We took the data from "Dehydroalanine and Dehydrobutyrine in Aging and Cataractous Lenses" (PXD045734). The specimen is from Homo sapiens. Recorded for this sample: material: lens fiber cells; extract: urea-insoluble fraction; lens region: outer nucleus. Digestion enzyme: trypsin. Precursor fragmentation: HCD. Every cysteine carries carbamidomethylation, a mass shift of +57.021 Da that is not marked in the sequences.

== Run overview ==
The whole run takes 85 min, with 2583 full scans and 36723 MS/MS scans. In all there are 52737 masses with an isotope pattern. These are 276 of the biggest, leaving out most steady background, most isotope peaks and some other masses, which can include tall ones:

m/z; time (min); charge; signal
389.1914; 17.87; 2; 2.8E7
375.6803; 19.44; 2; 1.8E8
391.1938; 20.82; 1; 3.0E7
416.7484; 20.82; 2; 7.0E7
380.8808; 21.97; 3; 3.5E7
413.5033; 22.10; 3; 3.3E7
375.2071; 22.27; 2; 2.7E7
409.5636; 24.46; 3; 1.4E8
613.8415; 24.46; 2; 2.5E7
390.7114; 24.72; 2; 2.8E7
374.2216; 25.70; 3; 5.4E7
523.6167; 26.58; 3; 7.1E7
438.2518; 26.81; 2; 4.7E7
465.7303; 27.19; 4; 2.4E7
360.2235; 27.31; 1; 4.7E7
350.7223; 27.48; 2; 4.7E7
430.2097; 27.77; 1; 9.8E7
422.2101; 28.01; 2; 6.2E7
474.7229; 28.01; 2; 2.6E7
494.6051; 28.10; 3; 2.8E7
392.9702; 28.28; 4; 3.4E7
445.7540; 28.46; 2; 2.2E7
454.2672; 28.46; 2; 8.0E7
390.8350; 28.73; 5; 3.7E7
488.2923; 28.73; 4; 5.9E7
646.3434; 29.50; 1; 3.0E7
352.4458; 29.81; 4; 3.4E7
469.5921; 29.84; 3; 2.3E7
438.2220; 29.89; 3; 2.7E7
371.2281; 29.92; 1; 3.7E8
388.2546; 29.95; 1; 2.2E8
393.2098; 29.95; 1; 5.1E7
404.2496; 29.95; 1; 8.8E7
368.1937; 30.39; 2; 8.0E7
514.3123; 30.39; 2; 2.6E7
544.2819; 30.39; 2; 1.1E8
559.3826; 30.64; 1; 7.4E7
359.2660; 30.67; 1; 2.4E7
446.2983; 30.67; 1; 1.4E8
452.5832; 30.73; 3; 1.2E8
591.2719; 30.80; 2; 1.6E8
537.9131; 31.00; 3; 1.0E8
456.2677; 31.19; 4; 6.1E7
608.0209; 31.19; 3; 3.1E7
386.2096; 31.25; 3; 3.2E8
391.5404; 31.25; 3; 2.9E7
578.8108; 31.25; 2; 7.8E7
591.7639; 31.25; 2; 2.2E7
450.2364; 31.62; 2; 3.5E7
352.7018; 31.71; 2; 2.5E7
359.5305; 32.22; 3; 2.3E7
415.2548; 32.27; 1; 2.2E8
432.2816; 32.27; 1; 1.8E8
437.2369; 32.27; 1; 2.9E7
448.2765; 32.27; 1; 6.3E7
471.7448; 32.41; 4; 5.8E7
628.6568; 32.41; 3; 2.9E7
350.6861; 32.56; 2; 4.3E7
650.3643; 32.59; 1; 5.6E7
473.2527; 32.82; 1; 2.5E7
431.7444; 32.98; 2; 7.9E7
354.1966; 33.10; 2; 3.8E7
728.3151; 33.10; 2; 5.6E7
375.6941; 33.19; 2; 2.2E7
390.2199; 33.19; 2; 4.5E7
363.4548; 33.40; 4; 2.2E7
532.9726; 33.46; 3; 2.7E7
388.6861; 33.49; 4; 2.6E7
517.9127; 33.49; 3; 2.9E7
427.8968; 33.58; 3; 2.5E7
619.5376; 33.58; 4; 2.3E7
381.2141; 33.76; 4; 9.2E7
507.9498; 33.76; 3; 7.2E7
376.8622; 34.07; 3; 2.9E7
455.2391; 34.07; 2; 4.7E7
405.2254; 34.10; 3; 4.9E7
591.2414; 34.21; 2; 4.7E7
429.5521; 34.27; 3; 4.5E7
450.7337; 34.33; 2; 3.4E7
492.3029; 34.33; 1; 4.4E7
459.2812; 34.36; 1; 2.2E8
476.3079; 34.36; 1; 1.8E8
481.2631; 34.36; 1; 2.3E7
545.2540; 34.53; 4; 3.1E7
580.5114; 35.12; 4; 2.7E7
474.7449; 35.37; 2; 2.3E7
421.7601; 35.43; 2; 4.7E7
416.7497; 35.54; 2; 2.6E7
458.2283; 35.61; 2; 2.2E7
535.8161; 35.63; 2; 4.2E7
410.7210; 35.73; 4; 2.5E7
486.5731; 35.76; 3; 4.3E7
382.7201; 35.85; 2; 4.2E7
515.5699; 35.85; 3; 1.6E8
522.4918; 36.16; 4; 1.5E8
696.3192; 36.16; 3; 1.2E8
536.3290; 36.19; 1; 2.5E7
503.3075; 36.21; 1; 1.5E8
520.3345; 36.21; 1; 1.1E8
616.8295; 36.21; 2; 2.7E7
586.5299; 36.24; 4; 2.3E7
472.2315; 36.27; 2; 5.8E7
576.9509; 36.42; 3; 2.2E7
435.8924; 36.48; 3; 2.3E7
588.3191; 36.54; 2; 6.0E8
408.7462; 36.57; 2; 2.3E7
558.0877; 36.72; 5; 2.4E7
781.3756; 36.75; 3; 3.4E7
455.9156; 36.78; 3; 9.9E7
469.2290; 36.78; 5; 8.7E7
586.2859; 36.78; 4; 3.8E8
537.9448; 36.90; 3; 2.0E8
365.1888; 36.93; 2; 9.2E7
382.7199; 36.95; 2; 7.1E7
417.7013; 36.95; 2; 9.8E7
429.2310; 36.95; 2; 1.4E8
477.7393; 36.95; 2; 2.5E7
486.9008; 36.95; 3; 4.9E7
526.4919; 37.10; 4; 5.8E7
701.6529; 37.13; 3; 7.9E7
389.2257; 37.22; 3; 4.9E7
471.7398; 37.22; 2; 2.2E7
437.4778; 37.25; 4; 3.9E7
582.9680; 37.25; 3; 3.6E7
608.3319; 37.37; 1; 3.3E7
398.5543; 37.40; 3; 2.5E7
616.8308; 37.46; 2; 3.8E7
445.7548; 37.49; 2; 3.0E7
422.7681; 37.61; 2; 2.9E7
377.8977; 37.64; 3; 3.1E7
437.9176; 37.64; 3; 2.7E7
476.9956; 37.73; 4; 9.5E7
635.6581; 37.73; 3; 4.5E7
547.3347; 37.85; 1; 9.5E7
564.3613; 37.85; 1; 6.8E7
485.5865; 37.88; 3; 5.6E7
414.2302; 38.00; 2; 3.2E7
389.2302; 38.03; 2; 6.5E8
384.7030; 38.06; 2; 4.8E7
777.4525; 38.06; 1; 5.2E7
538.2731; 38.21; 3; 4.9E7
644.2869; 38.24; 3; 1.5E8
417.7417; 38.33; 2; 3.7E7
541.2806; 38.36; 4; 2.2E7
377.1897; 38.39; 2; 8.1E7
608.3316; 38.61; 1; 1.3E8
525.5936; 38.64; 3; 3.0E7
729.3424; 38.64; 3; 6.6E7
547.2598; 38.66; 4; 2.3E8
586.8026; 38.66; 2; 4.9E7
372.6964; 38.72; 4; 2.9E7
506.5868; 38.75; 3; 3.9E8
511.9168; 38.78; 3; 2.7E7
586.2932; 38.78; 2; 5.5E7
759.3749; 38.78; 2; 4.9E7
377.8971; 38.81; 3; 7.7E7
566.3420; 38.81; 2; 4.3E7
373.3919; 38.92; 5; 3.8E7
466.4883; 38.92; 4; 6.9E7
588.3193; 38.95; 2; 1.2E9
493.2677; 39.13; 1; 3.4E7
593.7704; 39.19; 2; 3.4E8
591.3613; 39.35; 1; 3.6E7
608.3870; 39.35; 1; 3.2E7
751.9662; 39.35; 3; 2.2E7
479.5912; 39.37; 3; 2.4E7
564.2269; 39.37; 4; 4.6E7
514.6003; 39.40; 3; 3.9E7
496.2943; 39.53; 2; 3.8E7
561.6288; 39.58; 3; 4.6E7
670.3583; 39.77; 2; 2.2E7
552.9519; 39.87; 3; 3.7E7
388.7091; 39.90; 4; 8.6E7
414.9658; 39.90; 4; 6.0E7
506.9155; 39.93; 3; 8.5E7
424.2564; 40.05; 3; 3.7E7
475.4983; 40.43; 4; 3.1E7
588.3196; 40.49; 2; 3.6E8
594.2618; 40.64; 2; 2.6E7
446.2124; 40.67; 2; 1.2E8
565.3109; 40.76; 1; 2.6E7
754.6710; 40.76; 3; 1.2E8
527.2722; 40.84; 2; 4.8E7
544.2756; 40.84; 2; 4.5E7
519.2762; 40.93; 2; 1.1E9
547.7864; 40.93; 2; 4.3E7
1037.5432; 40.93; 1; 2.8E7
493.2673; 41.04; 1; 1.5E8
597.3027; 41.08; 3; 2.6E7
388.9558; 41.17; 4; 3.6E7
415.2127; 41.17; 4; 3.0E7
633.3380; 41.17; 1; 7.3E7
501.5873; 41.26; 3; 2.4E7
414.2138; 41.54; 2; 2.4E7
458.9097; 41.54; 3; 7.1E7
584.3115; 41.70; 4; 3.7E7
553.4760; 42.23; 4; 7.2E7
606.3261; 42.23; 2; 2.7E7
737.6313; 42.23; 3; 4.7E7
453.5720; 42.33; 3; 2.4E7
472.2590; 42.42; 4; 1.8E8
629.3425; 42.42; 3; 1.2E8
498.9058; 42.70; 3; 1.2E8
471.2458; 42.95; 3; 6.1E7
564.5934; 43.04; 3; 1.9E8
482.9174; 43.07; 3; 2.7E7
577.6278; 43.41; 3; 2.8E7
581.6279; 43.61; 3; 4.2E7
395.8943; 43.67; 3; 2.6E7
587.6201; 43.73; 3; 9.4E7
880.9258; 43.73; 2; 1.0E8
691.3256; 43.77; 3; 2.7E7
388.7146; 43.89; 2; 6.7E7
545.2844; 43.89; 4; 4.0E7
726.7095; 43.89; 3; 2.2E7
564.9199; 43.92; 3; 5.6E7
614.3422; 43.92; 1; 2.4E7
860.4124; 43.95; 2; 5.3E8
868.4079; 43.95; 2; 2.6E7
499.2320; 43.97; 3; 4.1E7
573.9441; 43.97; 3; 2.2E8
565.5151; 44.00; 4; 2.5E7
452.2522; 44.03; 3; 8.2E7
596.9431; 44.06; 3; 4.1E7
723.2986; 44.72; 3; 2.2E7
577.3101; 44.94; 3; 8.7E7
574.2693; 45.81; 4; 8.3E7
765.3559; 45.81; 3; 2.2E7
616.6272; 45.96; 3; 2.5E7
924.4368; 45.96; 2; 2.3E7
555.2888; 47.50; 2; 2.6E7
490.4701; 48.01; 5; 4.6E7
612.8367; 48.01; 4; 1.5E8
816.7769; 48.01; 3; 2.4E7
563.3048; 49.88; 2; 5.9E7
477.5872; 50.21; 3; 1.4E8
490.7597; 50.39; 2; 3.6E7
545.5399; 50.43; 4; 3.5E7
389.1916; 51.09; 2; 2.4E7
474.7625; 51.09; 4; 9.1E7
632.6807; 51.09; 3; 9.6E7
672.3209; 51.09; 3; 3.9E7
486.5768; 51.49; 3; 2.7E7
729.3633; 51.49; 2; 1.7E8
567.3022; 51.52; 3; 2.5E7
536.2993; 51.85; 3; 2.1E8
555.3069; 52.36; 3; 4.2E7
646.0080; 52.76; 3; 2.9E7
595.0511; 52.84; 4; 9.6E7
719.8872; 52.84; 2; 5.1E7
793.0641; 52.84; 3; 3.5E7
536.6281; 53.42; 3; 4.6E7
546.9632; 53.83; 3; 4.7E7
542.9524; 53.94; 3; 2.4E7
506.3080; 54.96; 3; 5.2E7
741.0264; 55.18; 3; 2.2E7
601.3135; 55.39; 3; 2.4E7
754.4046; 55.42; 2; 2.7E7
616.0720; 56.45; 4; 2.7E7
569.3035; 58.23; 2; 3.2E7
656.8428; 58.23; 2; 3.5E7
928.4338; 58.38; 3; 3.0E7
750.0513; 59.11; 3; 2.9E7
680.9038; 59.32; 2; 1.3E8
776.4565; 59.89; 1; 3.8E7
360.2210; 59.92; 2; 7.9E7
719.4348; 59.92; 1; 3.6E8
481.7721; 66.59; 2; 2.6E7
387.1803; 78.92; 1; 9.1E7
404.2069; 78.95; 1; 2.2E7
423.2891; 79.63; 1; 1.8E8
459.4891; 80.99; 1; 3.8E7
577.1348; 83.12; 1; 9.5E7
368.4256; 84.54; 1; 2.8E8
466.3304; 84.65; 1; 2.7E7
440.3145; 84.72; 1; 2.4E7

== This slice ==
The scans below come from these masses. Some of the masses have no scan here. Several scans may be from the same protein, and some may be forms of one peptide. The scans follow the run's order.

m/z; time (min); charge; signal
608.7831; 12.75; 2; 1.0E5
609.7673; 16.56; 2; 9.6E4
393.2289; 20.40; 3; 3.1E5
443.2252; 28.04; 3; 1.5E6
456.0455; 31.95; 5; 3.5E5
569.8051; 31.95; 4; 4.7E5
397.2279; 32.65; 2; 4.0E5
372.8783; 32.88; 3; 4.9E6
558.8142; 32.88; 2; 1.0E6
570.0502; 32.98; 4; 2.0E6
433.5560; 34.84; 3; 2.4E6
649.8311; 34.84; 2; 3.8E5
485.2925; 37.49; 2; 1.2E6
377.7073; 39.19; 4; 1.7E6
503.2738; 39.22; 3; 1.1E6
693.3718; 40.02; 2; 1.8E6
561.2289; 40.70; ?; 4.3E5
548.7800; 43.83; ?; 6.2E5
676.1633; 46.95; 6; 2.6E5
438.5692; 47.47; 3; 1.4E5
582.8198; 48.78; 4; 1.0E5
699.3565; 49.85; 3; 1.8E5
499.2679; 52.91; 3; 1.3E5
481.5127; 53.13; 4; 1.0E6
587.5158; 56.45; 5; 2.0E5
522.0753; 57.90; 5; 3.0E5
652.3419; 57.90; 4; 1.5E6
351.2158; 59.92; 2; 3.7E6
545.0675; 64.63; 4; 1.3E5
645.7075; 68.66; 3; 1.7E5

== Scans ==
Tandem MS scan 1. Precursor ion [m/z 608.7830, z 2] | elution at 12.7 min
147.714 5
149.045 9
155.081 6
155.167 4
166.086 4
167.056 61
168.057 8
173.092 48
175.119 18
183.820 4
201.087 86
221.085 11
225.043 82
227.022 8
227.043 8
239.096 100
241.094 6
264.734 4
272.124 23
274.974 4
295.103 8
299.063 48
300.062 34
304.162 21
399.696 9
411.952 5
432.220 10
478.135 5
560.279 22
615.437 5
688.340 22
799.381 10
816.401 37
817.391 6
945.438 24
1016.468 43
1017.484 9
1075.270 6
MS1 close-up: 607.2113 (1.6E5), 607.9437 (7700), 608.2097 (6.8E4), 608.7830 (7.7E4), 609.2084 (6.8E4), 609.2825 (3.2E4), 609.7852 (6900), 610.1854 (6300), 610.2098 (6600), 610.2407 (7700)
Putative IDs: {"AEAEQQQQER": "almost certain, 99%"}
Protein: Phakinin (BFSP2, Q13515)
Assignments:
173.092,a2
175.119,y1
201.087,b2
272.124,b3
304.162,y2
399.696,y6-H2O++
432.220,y3
560.279,y4
688.340,y5
816.401,y6
945.438,y7
1016.468,y8

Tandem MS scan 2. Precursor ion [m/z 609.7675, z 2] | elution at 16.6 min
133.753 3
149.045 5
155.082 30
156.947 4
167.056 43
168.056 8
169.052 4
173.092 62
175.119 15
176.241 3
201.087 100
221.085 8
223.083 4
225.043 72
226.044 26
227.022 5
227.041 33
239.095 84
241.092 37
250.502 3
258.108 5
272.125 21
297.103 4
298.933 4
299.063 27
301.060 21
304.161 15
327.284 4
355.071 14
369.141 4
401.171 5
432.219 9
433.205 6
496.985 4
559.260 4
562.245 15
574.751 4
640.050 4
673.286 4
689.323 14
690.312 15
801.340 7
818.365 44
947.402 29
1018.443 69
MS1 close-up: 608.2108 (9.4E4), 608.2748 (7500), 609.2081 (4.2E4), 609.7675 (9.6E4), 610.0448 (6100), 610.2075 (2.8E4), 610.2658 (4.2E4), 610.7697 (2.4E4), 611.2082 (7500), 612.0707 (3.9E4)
Relative to scan 1, the neutral mass is about 1.97 Da heavier. Recurring here: that scan's b2, b3, y1 and y2. Shifted by that mass: scan 1's y4 to 562.245, y5 to 690.312, y6 to 818.365, y7 to 947.402, y8 to 1018.443.
Putative IDs: {"AEAEQQQ[Deamidated]Q[Deamidated]ER": "almost certain, 98%"}
Protein: Phakinin (BFSP2, Q13515)
Assignments:
173.092,a2
175.119,y1
201.087,b2
258.108,int(EQ)
272.125,b3
304.161,y2
401.171,b4
433.205,y3
562.245,y4
673.286,y5-NH3
690.312,y5
801.340,y6-NH3
818.365,y6
947.402,y7
1018.443,y8

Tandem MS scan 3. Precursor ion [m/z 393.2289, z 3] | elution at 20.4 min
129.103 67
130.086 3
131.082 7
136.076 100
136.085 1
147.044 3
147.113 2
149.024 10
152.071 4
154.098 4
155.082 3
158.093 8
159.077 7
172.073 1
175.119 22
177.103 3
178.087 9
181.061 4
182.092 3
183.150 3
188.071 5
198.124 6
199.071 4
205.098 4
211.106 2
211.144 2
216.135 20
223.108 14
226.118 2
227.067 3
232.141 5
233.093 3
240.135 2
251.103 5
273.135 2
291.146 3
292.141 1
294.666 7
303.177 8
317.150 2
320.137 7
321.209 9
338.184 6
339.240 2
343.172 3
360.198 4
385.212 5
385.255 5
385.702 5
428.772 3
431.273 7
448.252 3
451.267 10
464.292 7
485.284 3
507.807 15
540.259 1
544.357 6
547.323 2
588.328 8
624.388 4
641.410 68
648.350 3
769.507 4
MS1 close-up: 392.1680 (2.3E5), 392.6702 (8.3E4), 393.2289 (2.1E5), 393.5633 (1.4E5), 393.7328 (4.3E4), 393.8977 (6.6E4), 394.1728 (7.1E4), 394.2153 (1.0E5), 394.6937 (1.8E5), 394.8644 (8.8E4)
Putative IDs: {"YSASKPLKGAR": "almost certain, 99%"}
Protein: Adenosylhomocysteinase (AHCY, P23526)
Assignments:
131.082,int(SA-CO)
136.076,Y immonium
158.093,y1-NH3
159.077,int(SA)
175.119,y1
183.150,int(PL-CO)
198.124,int(SK-H2O)
211.144,int(PL)
216.135,int(SK)
223.108,a2
233.093,b2-H2O
251.103,b2
303.177,y3
321.209,y6++
339.240,int(KPL)
385.255,y7++
428.772,y8++
431.273,y4
464.292,y9++
507.807,y10++
544.357,y5
624.388,y6-NH3
641.410,y6
769.507,y7

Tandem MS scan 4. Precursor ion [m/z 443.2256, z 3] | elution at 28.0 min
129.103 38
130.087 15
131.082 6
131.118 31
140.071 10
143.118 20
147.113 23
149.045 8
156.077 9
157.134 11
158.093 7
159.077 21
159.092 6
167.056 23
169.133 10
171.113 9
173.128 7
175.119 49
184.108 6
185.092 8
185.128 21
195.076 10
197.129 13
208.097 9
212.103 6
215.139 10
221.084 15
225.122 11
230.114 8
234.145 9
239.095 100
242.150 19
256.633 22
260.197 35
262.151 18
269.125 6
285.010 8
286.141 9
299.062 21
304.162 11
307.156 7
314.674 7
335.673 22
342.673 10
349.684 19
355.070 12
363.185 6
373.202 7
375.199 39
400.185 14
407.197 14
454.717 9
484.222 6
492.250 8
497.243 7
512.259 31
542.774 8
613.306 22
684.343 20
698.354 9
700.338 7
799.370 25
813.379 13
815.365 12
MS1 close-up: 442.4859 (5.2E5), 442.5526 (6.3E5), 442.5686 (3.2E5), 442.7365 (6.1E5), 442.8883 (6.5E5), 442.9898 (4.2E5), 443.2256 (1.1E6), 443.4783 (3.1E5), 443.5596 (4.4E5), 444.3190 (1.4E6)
Putative IDs: {"KESLADQFDFK": "highly likely, 90%"}
Protein: Uncharacterized protein C6orf62 (C6orf62, Q9GZU0)
Assignments:
129.103,y1-H2O
130.087,y1-NH3
147.113,y1
342.673,y5++
400.185,y6++
492.250,y8++
684.343,y5
799.370,y6

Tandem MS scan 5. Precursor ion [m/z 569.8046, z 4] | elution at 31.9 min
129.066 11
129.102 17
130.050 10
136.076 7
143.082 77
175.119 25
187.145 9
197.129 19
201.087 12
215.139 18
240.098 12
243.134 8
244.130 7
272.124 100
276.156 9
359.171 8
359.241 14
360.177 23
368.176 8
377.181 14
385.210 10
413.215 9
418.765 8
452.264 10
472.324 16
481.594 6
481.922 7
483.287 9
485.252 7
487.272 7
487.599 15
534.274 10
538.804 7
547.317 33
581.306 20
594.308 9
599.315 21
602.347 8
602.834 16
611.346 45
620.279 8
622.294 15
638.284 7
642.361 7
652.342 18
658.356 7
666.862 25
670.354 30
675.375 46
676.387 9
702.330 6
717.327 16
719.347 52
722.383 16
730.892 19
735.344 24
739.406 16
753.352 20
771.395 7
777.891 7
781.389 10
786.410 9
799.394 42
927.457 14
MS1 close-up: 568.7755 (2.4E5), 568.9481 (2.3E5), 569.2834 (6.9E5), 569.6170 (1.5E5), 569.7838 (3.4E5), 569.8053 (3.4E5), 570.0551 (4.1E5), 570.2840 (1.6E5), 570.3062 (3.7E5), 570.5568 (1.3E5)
Putative IDs: {"EIRAEAEQQQQERAHLLAR": "almost certain, 99%"}
Protein: Phakinin (BFSP2, Q13515)
Assignments:
175.119,y1
201.087,int(AE)
215.139,a2
243.134,b2
272.124,int(AEA)
359.241,y3
418.765,y7++
452.264,b4-H2O
472.324,y4
483.287,y8++
485.252,int(QERA)
538.804,y9-NH3++
547.317,y9++
581.306,b5-H2O
599.315,b5
602.834,y10-NH3++
611.346,y10++
642.361,a6
652.342,b6-H2O
666.862,y11-NH3++
670.354,b6
675.375,y11++
730.892,y12-NH3++
739.406,y12++
781.389,b7-H2O
799.394,b7
927.457,b8

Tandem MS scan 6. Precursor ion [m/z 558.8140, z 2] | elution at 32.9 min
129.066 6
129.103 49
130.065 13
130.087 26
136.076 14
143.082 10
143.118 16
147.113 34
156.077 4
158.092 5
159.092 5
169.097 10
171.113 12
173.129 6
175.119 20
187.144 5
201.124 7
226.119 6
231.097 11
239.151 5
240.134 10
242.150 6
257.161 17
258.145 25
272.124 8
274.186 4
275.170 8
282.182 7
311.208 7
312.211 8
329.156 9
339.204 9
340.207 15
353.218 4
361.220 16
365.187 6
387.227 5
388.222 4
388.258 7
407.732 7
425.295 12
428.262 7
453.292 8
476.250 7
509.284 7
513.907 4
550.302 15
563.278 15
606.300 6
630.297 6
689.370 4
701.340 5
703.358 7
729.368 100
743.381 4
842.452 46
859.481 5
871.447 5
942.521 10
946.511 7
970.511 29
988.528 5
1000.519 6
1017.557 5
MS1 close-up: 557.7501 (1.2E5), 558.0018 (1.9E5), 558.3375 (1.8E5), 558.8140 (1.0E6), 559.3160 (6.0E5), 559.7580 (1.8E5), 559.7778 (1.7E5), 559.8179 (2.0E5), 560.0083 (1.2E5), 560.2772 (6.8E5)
Putative IDs: {"VATRWDIQK": "almost certain, 99%"}
Protein: Betaine--homocysteine S-methyltransferase 1 (BHMT, Q93088) (or a close relative)
Assignments:
129.103,y1-H2O
130.087,y1-NH3
143.118,a2
147.113,y1
159.092,W immonium
171.113,b2
242.150,int(IQ)
257.161,y2-H2O
258.145,y2-NH3
275.170,y2
365.187,b6++
388.258,y3
428.262,b4
550.302,precursor-NH3++
729.368,b6
842.452,b7
942.521,a8
946.511,y7
970.511,b8
1000.519,y8-NH3
1017.557,y8

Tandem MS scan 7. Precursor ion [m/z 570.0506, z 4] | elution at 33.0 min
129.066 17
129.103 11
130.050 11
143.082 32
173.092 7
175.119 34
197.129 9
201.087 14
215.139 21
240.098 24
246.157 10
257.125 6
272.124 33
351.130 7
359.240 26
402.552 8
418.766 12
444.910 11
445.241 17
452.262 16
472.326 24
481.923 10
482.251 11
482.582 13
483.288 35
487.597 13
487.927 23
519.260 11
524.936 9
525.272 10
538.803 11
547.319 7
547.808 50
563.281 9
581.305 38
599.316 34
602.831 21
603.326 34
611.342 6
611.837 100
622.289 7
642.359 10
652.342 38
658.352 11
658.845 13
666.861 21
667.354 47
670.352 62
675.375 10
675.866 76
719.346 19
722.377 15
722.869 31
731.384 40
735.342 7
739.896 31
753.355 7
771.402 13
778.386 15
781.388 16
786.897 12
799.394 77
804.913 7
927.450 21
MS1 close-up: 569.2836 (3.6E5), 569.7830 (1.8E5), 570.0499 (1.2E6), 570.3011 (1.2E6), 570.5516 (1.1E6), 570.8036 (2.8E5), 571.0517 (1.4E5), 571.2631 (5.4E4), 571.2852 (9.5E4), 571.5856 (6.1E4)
Against scan 5, this peptide measures about 0.98 Da heavier. The peaks in common include that scan's b6, b7, b8, y1, y3, y4, y7++ and y8++. Moved by the same mass, divided by the ion's charge: that scan's y9++ to 547.808, y10++ to 611.837, y11++ to 675.866, y12++ to 739.896.
Putative IDs: {"EIRAEAEQQQQ[Deamidated]ERAHLLAR": "more likely than not, 80%", "EIRAEAEQQQ[Deamidated]QERAHLLAR": "less likely, 15%"}
The site of the modification is ambiguous.
Protein: Phakinin (BFSP2, Q13515)
Assignments (first sequence):
173.092,int(AE-CO)
175.119,y1
201.087,int(AE)
215.139,a2
246.157,y2
257.125,int(QQ)
272.124,int(AEA)
359.240,y3
418.766,y7++
452.262,b4-H2O
472.326,y4
483.288,y8++
519.260,b9-H2O++
538.803,y9-H2O++
547.808,y9++
581.305,b5-H2O
599.316,b5
602.831,y10-H2O++
603.326,y10-NH3++
611.837,y10++
642.359,a6
652.342,b6-H2O
666.861,y11-H2O++
667.354,y11-NH3++
670.352,b6
675.866,y11++
731.384,y12-NH3++
739.896,y12++
771.402,a7
781.388,b7-H2O
799.394,b7
927.450,b8

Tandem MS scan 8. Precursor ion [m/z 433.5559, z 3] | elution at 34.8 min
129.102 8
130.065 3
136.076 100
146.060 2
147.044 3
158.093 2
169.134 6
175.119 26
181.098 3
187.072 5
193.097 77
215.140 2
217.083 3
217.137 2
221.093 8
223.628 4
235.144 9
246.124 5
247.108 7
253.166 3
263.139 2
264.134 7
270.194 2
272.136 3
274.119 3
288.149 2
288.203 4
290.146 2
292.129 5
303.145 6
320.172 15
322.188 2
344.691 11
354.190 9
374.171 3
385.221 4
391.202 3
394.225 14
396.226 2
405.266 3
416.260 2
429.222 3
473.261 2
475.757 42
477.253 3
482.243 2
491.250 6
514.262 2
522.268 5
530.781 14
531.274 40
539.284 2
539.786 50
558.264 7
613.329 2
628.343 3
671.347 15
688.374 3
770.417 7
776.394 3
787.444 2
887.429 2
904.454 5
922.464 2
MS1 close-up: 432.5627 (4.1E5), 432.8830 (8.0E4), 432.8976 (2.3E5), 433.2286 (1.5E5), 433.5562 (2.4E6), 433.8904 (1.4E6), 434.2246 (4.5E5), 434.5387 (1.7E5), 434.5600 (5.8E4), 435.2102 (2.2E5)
Putative IDs: {"GYQYVLERDR": "almost certain, 99%"}
Protein: Beta-crystallin A2 (CRYBA2, P53672)
Assignments:
136.076,Y immonium
158.093,y1-NH3
175.119,y1
193.097,a2
221.093,b2
223.628,y3++
235.144,int(YV-CO)
263.139,int(YV)
264.134,int(YQ-CO)
272.136,y2-H2O
288.149,y4++
290.146,y2
292.129,int(YQ)
344.691,y5++
385.221,y6-H2O++
394.225,y6++
429.222,y3-NH3
475.757,y7++
514.262,int(LERD)
530.781,y8-H2O++
531.274,y8-NH3++
539.786,y8++
558.264,y4-NH3
671.347,y5-NH3
688.374,y5
770.417,y6-NH3
787.444,y6

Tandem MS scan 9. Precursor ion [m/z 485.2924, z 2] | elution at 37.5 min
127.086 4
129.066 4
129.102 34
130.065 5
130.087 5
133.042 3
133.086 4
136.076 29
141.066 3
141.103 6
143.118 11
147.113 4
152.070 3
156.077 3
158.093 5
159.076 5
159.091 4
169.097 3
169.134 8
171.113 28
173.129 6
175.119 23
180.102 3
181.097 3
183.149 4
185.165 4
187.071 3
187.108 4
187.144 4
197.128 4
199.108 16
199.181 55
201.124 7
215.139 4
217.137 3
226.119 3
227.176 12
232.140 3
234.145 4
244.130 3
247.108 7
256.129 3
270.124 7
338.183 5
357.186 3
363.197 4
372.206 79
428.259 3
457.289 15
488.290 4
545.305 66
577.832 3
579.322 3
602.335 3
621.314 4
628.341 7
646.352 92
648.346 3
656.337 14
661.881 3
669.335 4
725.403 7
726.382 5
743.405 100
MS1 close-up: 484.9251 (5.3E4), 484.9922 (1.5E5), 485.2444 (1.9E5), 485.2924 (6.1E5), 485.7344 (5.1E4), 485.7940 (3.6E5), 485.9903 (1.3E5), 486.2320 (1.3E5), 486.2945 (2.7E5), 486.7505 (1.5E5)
Putative IDs: {"LLPTGIRAE": "almost certain, 99%"}
Protein: Lactase-like protein (LCTL, Q6UWM7)
Assignments:
141.066,int(TG-H2O)
143.118,int(GI-CO)
159.076,int(TG)
171.113,int(GI)
181.097,int(PT-H2O)
199.108,int(PT)
199.181,a2
227.176,b2
256.129,int(PTG)
357.186,y3-H2O
363.197,y7-H2O++
372.206,y7++
428.259,int(TGIR)
545.305,y5
628.341,y6-H2O
646.352,y6
726.382,y7-NH3
743.405,y7

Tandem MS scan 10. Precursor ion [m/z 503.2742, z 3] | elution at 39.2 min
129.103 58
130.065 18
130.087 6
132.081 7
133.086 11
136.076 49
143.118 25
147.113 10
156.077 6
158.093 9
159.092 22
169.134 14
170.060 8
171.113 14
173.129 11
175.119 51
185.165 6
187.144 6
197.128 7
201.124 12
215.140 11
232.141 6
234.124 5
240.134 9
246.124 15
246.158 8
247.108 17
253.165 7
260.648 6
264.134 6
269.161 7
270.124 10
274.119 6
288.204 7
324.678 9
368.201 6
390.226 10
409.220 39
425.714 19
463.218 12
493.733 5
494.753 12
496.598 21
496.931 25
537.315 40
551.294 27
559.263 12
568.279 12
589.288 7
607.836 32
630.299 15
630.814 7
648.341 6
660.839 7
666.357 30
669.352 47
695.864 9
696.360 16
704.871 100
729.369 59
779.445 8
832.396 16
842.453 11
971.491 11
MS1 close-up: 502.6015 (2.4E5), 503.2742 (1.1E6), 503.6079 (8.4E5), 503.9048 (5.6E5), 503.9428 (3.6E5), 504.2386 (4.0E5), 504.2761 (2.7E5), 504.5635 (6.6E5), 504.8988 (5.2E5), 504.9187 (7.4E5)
Against scan 6, the neutral mass is about 391.19 Da heavier. Recurring here: scan 6's b2, b6 and b7. Shifted by that mass: that scan's y2 to 666.357 (y5 here), y3 to 779.445 (y6 here).
Putative IDs: {"VATRWDIQ[Deamidated]KYAR": "almost certain, 99%"}
Protein: Betaine--homocysteine S-methyltransferase 1 (BHMT, Q93088) (or a close relative)
Assignments:
136.076,Y immonium
143.118,a2
158.093,y1-NH3
159.092,W immonium
171.113,b2
175.119,y1
246.158,y2
260.648,y4-NH3++
269.161,y4++
390.226,y6++
409.220,y3
537.315,y4
559.263,int(TRWD)
660.839,y10-NH3++
666.357,y5
669.352,y10++
695.864,y11-H2O++
696.360,y11-NH3++
704.871,y11++
729.369,b6
779.445,y6
842.453,b7
971.491,b8

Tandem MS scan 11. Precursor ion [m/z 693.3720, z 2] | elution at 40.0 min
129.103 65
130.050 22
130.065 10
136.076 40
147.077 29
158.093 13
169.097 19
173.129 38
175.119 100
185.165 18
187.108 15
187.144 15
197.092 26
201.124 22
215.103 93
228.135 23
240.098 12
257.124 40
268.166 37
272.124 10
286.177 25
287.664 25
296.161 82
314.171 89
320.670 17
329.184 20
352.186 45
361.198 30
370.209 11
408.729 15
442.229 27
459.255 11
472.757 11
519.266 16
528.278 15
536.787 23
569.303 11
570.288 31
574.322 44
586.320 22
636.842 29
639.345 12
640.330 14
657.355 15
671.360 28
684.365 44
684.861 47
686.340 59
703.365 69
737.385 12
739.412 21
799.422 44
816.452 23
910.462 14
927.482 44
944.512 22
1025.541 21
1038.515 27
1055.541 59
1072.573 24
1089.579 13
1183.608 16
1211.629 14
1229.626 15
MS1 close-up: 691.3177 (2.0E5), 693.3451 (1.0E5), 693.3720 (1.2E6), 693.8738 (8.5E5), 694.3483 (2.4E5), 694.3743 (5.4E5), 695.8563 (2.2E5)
Putative IDs: {"[Acetyl]-ATVQQLEGRWR": "almost certain, 99%"}
Protein: Fatty acid-binding protein 5 (FABP5, Q01469)
Assignments:
158.093,y1-NH3
173.129,int(TV-CO)
175.119,y1
187.108,a2
197.092,b2-H2O
201.124,int(TV)
215.103,b2
228.135,int(VQ)
257.124,int(QQ)
286.177,a3
296.161,b3-H2O
314.171,b3
329.184,int(TVQ)
352.186,y5++
361.198,y2
370.209,int(QQL)
408.729,y6++
442.229,b4
472.757,y7++
528.278,y8-NH3++
536.787,y8++
570.288,b5
574.322,y4
586.320,y9++
636.842,y10++
684.365,precursor-H2O++
684.861,precursor-NH3++
686.340,y5-NH3
703.365,y5
799.422,y6-NH3
816.452,y6
927.482,y7-NH3
944.512,y7
1025.541,b9
1055.541,y8-NH3
1072.573,y8
1211.629,b10

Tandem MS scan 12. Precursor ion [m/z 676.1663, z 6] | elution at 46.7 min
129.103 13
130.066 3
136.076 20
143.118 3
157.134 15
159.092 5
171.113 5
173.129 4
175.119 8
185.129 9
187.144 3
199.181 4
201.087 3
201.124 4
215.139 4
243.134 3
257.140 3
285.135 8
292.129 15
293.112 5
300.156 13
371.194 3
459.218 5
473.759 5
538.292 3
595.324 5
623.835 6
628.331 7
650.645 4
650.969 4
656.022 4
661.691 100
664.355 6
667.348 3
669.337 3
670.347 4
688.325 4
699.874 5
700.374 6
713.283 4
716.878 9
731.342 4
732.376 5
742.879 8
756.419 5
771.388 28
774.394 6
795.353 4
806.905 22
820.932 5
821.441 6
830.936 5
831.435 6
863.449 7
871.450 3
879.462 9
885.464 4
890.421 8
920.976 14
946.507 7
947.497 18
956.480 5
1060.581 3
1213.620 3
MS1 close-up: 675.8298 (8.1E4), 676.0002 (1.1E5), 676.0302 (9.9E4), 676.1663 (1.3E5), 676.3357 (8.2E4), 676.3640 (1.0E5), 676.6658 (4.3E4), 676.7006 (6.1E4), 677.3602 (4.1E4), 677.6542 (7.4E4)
Putative IDs: unassigned

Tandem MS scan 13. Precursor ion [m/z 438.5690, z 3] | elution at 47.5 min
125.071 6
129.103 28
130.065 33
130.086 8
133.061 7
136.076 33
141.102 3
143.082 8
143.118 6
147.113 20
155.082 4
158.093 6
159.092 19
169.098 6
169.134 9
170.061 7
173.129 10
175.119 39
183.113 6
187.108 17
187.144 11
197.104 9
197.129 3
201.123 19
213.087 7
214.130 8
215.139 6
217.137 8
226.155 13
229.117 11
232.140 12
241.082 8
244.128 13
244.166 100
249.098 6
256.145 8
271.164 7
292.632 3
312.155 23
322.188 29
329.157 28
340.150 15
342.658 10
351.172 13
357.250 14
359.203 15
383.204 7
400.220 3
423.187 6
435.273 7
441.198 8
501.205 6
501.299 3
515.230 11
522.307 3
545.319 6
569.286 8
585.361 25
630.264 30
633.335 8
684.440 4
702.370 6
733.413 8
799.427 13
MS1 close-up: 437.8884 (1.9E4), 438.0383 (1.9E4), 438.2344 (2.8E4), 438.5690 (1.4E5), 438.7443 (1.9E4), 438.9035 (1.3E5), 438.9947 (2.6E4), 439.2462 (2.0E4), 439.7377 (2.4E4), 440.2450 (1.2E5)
Putative IDs: {"GRDWN[Deamidated]VDLIPK": "almost certain, 99%"}
Protein: Rab GDP dissociation inhibitor beta (GDI2, P50395) (or a close relative)
Assignments:
129.103,y1-H2O
130.086,y1-NH3
147.113,y1
159.092,W immonium
197.104,b2-NH3
214.130,b2
226.155,y2-H2O
244.166,y2
329.157,b3
357.250,y3
585.361,y5
630.264,b5

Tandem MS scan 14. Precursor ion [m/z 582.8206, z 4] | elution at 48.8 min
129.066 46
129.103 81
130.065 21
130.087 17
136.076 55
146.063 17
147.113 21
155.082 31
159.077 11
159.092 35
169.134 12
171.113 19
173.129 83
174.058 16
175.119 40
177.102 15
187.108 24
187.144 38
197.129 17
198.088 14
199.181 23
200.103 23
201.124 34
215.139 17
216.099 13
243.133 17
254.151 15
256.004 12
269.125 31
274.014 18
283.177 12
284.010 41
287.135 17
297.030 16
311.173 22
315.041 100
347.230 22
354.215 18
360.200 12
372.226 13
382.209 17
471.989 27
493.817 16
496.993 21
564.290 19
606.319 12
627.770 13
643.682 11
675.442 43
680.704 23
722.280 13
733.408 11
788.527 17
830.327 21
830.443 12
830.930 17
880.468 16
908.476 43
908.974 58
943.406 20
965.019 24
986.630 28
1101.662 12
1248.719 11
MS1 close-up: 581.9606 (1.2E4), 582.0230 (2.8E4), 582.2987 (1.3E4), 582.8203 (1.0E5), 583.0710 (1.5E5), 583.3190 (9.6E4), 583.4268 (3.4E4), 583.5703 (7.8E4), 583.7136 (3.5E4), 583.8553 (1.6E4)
Putative IDs: {"AGASIIGVNCHFDPTISLKTVK": "almost certain, 99%"}
Protein: Betaine--homocysteine S-methyltransferase 1 (BHMT, Q93088)
Assignments:
129.066,b2
129.103,y1-H2O
130.087,y1-NH3
147.113,y1
198.088,int(GAS-H2O)
200.103,b3
216.099,int(GAS)
269.125,b4-H2O
287.135,b4
347.230,y3
382.209,b5-H2O
493.817,y9++
643.682,y17+++
675.442,y6
788.527,y7
908.476,y16++
908.974,y16++ isotope
965.019,y17++
986.630,y9
1101.662,y10
1248.719,y11

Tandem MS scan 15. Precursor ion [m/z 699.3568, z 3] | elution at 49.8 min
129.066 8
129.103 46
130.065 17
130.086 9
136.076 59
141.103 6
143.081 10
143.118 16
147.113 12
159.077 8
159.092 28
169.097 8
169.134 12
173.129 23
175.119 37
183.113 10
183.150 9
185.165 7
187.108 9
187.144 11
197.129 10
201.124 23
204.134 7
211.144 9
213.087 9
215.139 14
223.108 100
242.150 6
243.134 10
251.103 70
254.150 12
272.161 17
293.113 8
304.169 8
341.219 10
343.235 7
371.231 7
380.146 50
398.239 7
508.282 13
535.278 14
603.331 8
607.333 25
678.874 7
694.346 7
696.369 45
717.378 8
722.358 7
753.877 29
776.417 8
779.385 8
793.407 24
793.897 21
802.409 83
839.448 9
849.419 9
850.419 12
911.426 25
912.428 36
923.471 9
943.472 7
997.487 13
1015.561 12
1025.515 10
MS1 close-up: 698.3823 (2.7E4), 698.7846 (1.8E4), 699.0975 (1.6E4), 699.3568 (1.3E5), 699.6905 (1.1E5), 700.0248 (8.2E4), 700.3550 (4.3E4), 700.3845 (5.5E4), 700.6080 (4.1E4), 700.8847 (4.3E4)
Putative IDs: {"SYELPDGQ[Deamidated]VITIGN[Deamidated]ERFR": "highly likely, 95%"}
Protein: Actin, cytoplasmic 2 (ACTG1, P63261) (or a close relative)
Assignments:
136.076,Y immonium
175.119,y1
183.150,int(LP-CO)
187.144,int(IT-CO)
197.129,int(IT-H2O)
211.144,int(LP)
213.087,int(PD)
215.139,int(IT)
223.108,a2
243.134,int(EL)
251.103,b2
254.150,int(TIG-H2O)
272.161,int(TIG)
293.113,int(YE)
304.169,y4++
380.146,b3
603.331,y10++
607.333,y4
696.369,y12++
722.358,y5
753.877,y13++
779.385,y6
793.407,y14-H2O++
793.897,y14-NH3++
802.409,y14++
923.471,y16++

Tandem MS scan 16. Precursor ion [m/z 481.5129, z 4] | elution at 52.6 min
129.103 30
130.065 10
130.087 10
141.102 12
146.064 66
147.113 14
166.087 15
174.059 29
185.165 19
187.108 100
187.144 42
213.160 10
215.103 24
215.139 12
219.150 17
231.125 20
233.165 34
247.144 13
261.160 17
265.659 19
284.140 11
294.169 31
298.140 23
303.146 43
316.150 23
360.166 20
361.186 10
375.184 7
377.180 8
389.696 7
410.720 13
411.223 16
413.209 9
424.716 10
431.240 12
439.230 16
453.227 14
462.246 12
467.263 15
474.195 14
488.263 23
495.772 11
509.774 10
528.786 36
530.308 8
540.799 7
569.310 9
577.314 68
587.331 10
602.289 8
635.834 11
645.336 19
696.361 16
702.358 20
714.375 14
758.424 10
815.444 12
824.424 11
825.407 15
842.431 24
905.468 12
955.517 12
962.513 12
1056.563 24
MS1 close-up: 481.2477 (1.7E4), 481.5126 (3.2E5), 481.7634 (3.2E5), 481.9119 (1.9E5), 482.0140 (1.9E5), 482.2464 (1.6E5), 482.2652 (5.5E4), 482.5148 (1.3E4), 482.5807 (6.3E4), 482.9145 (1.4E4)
Putative IDs: unidentified

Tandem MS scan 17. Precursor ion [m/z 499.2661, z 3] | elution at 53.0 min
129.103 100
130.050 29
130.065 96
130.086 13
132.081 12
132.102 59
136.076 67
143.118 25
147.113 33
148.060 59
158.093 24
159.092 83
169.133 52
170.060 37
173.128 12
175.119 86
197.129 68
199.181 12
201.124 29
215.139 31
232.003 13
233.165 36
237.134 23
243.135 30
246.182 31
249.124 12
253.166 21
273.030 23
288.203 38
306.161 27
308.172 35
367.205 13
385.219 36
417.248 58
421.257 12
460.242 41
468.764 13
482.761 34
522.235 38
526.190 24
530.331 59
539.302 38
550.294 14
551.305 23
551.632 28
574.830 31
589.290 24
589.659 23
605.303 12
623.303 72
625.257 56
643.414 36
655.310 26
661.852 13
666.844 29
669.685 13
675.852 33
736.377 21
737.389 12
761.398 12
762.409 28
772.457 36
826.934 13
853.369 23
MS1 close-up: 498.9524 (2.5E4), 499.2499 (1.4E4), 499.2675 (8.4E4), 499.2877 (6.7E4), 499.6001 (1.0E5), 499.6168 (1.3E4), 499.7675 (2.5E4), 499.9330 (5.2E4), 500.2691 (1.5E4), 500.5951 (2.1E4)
Putative IDs: {"SGHDQ[Deamidated]VVELLLER": "highly likely, 95%"}
Protein: Ankyrin-2 (ANK2, Q01484)
Assignments:
158.093,y1-NH3
175.119,y1
417.248,y3
526.190,b5
530.331,y4
625.257,b6
643.414,y5
772.457,y6
853.369,b8

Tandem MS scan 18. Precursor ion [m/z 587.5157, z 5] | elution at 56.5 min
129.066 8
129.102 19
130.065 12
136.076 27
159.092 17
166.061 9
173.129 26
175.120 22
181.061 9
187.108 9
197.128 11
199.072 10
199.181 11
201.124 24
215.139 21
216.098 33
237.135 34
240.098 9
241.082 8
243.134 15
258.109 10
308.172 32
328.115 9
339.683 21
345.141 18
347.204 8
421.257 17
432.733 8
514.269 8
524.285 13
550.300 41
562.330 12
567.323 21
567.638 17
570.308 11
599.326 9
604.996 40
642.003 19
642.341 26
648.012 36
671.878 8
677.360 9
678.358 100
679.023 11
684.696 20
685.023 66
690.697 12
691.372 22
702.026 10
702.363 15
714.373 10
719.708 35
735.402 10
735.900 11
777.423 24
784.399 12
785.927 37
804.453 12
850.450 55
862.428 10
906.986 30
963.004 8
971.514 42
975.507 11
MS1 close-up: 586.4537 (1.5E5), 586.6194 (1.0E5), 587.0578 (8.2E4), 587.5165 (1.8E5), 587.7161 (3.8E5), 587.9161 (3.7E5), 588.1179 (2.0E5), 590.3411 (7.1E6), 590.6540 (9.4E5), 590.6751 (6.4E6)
Putative IDs: {"VHALEQVSQELETQLRMHLESKATR": "almost certain, 99%"}
Protein: Phakinin (BFSP2, Q13515)
Assignments:
175.120,y1
187.108,int(VS)
215.139,int(LE-CO)
216.098,int(SQ)
237.135,b2
240.098,int(EQ-H2O)
243.134,int(LE)
258.109,int(EQ)
308.172,b3
339.683,b6++
345.141,int(SQE)
347.204,y3
421.257,b4
432.733,b8++
524.285,y13+++
550.300,b5
562.330,y5
604.996,y15+++
648.012,y16+++
678.358,b6
690.697,y17+++
691.372,y6
719.708,y18+++
735.402,y12++
735.900,y12++ isotope
777.423,b7
785.927,y13++
804.453,y7
850.450,y14++
906.986,y15++
963.004,y16-NH3++
971.514,y16++

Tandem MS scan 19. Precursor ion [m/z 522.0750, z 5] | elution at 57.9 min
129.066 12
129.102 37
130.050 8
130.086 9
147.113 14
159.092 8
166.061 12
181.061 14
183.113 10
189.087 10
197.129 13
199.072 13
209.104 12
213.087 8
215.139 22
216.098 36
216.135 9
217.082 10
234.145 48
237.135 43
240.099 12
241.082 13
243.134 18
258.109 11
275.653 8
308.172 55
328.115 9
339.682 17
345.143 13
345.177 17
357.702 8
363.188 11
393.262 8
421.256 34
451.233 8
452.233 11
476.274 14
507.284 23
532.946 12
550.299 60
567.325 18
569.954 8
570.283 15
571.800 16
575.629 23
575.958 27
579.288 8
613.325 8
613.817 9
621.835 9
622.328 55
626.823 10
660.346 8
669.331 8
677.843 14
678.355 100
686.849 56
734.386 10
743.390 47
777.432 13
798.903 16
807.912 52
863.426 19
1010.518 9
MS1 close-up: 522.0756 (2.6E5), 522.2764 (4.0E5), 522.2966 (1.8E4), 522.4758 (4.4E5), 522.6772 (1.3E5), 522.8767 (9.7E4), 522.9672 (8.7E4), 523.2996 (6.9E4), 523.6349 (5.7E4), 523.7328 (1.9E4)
Relative to scan 18, the neutral mass is about 327.20 Da lighter. The peaks in common include that scan's b2, b3, b4, b5, b6, b6++ and b7. Shifted by that mass, divided by the ion's charge: that scan's y12++ to 571.800 (y9++ here), y13++ to 622.328 (y10++ here), y14++ to 686.849 (y11++ here), y15++ to 743.390 (y12++ here), y16++ to 807.912 (y13++ here).
Putative IDs: {"VHALEQVSQELETQ[Deamidated]LRMHLESK": "highly likely, 90%"}
Protein: Phakinin (BFSP2, Q13515)
Assignments:
129.102,y1-H2O
130.086,y1-NH3
147.113,y1
189.087,int(ES-CO)
199.072,int(ES-H2O)
209.104,int(HA)
215.139,int(LE-CO)
216.098,int(SQ)
216.135,y2-H2O
217.082,int(ES)
234.145,y2
237.135,b2
240.099,int(EQ-H2O)
243.134,int(LE)
258.109,int(EQ)
275.653,b5++
308.172,b3
339.682,b6++
345.143,int(SQE)
345.177,y3-H2O
363.188,y3
393.262,a4
421.256,b4
451.233,int(HALE)
476.274,y4
507.284,y8++
550.299,b5
571.800,y9++
613.325,y5
613.817,y10-NH3++
622.328,y10++
660.346,b6-H2O
677.843,y11-H2O++
678.355,b6
686.849,y11++
734.386,y12-H2O++
743.390,y12++
777.432,b7
798.903,y13-H2O++
807.912,y13++
863.426,y14-NH3++

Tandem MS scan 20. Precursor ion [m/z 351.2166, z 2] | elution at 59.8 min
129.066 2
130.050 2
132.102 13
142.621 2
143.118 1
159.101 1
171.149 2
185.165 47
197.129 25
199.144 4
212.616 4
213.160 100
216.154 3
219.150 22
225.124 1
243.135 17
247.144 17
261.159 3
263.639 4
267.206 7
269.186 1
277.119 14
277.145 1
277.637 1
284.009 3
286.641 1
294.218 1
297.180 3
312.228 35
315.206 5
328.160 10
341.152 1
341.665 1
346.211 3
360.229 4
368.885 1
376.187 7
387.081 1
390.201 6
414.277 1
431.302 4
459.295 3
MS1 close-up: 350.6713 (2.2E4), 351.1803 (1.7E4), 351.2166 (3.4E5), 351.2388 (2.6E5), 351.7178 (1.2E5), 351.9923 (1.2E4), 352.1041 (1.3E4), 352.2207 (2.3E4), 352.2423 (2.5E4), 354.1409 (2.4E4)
Putative IDs: no reliable match

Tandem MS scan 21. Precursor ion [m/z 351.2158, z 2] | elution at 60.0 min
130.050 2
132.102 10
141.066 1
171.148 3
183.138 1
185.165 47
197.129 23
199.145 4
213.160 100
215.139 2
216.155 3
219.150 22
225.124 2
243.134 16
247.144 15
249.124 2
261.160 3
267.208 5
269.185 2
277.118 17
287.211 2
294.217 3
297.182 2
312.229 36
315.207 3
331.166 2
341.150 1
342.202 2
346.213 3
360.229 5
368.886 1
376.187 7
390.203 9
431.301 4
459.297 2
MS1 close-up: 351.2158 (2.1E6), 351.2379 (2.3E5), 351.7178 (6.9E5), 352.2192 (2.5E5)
Putative IDs: no confident match

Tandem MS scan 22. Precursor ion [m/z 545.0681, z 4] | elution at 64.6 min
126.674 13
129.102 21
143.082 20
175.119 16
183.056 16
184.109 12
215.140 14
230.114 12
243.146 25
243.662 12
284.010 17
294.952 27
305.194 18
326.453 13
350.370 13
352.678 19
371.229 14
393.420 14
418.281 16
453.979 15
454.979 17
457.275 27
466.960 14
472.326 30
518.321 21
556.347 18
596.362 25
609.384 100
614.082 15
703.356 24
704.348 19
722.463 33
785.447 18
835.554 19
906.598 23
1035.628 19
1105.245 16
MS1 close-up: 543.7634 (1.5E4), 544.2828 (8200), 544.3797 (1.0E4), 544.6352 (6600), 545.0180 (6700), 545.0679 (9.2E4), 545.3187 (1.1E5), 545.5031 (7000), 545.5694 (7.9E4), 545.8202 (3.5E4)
Putative IDs: {"NKTLVTQNSGVEALIHAILR": "almost certain, 99%"}
Protein: Junction plakoglobin (JUP, P14923)
Assignments:
175.119,y1
215.140,int(TL)
230.114,int(TQ)
243.146,b2
305.194,y5++
418.281,y7++
457.275,b4
472.326,y4
518.321,y9++
556.347,b5
596.362,y11++
609.384,y5
722.463,y6
785.447,b7
835.554,y7
906.598,y8
1035.628,y9

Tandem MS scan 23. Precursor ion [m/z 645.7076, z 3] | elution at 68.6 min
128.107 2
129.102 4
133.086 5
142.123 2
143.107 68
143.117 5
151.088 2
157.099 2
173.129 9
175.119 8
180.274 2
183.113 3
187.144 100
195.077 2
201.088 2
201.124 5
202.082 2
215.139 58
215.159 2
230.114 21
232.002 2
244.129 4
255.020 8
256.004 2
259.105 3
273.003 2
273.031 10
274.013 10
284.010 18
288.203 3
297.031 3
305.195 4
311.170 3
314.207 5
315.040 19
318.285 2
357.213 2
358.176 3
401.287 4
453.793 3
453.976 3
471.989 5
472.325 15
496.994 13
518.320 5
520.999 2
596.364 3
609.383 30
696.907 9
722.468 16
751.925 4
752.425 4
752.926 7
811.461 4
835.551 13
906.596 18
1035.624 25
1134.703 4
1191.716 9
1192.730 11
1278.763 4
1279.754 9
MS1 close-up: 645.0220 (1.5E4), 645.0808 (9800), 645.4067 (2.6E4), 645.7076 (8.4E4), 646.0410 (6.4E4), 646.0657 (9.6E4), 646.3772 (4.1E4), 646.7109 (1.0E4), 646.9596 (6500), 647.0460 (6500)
Compared with scan 22, this peptide measures about 242.14 Da lighter. Recurring here: that scan's y5, y5++, y6, y7, y8, y9, y9++ and y11++. Moved by the same mass: that scan's b4 to 215.139 (b2 here), b5 to 314.207 (b3 here).
Putative IDs: {"TLVTQNSGVEALIHAILR": "almost certain, 99%"}
Protein: Junction plakoglobin (JUP, P14923)
Assignments:
129.102,int(GV-CO)
157.099,int(GV)
173.129,int(VT-CO)
175.119,y1
183.113,int(VT-H2O)
187.144,a2
201.088,int(EA)
201.124,int(VT)
202.082,int(NS)
215.139,b2
230.114,int(TQ)
244.129,int(SGV)
259.105,int(NSG)
288.203,y2
305.195,y5++
314.207,b3
401.287,y3
453.793,y8++
472.325,y4
518.320,y9++
596.364,y11++
609.383,y5
696.907,y13++
722.468,y6
751.925,y14-H2O++
752.425,y14-NH3++
752.926,y14-NH3++ isotope
811.461,y15++
835.551,y7
906.596,y8
1035.624,y9
1134.703,y10
1191.716,y11
1192.730,y11 isotope
1278.763,y12

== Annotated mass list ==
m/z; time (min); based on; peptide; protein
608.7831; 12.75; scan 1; AEAEQQQQER; BFSP2
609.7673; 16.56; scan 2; AEAEQQQ[Deamidated]Q[Deamidated]ER; BFSP2
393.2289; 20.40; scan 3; YSASKPLKGAR; AHCY
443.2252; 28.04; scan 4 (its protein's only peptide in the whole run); KESLADQFDFK; C6orf62 (rests on one peptide)
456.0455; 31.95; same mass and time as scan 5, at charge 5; EIRAEAEQQQQERAHLLAR; BFSP2
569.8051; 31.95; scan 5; EIRAEAEQQQQERAHLLAR; BFSP2
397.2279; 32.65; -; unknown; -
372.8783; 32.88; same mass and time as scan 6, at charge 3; VATRWDIQK; BHMT (or a close relative)
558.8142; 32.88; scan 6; VATRWDIQK; BHMT (or a close relative)
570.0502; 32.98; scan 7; EIRAEAEQQQQ[Deamidated]ERAHLLAR (site uncertain); BFSP2
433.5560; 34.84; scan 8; GYQYVLERDR; CRYBA2
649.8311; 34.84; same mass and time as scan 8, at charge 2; GYQYVLERDR; CRYBA2
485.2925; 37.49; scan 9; LLPTGIRAE; LCTL
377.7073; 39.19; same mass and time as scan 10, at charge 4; VATRWDIQ[Deamidated]KYAR; BHMT (or a close relative)
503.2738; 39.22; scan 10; VATRWDIQ[Deamidated]KYAR; BHMT (or a close relative)
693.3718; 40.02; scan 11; [Acetyl]-ATVQQLEGRWR; FABP5
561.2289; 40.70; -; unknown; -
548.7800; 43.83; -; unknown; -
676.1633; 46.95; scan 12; unknown; -
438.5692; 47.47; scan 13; GRDWN[Deamidated]VDLIPK; GDI2 (or a close relative)
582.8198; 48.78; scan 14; AGASIIGVNCHFDPTISLKTVK; BHMT
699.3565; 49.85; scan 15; SYELPDGQ[Deamidated]VITIGN[Deamidated]ERFR; ACTG1 (or a close relative)
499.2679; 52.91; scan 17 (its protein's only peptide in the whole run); SGHDQ[Deamidated]VVELLLER; ANK2 (rests on one peptide)
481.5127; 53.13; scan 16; unknown; -
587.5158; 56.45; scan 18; VHALEQVSQELETQLRMHLESKATR; BFSP2
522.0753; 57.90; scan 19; VHALEQVSQELETQ[Deamidated]LRMHLESK; BFSP2
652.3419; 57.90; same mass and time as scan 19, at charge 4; VHALEQVSQELETQ[Deamidated]LRMHLESK; BFSP2
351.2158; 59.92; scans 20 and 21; unknown; -
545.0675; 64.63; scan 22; NKTLVTQNSGVEALIHAILR; JUP
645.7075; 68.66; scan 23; TLVTQNSGVEALIHAILR; JUP

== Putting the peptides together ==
- Scans 1, 2, 5, 7, 18 and 19: 4 peptides of Phakinin (BFSP2, Q13515). These scans cover residues 122-146 and 376-394 of its 415 residues.
- Scans 6, 10 and 14: 3 peptides of Betaine--homocysteine S-methyltransferase 1 (BHMT, Q93088). These scans cover residues 208-229 and 275-286 of its 406 residues. 2 of the peptides could also come from a close relative.
- Scans 22 and 23: 2 peptides of Junction plakoglobin (JUP, P14923). These scans cover residues 425-444 of its 745 residues.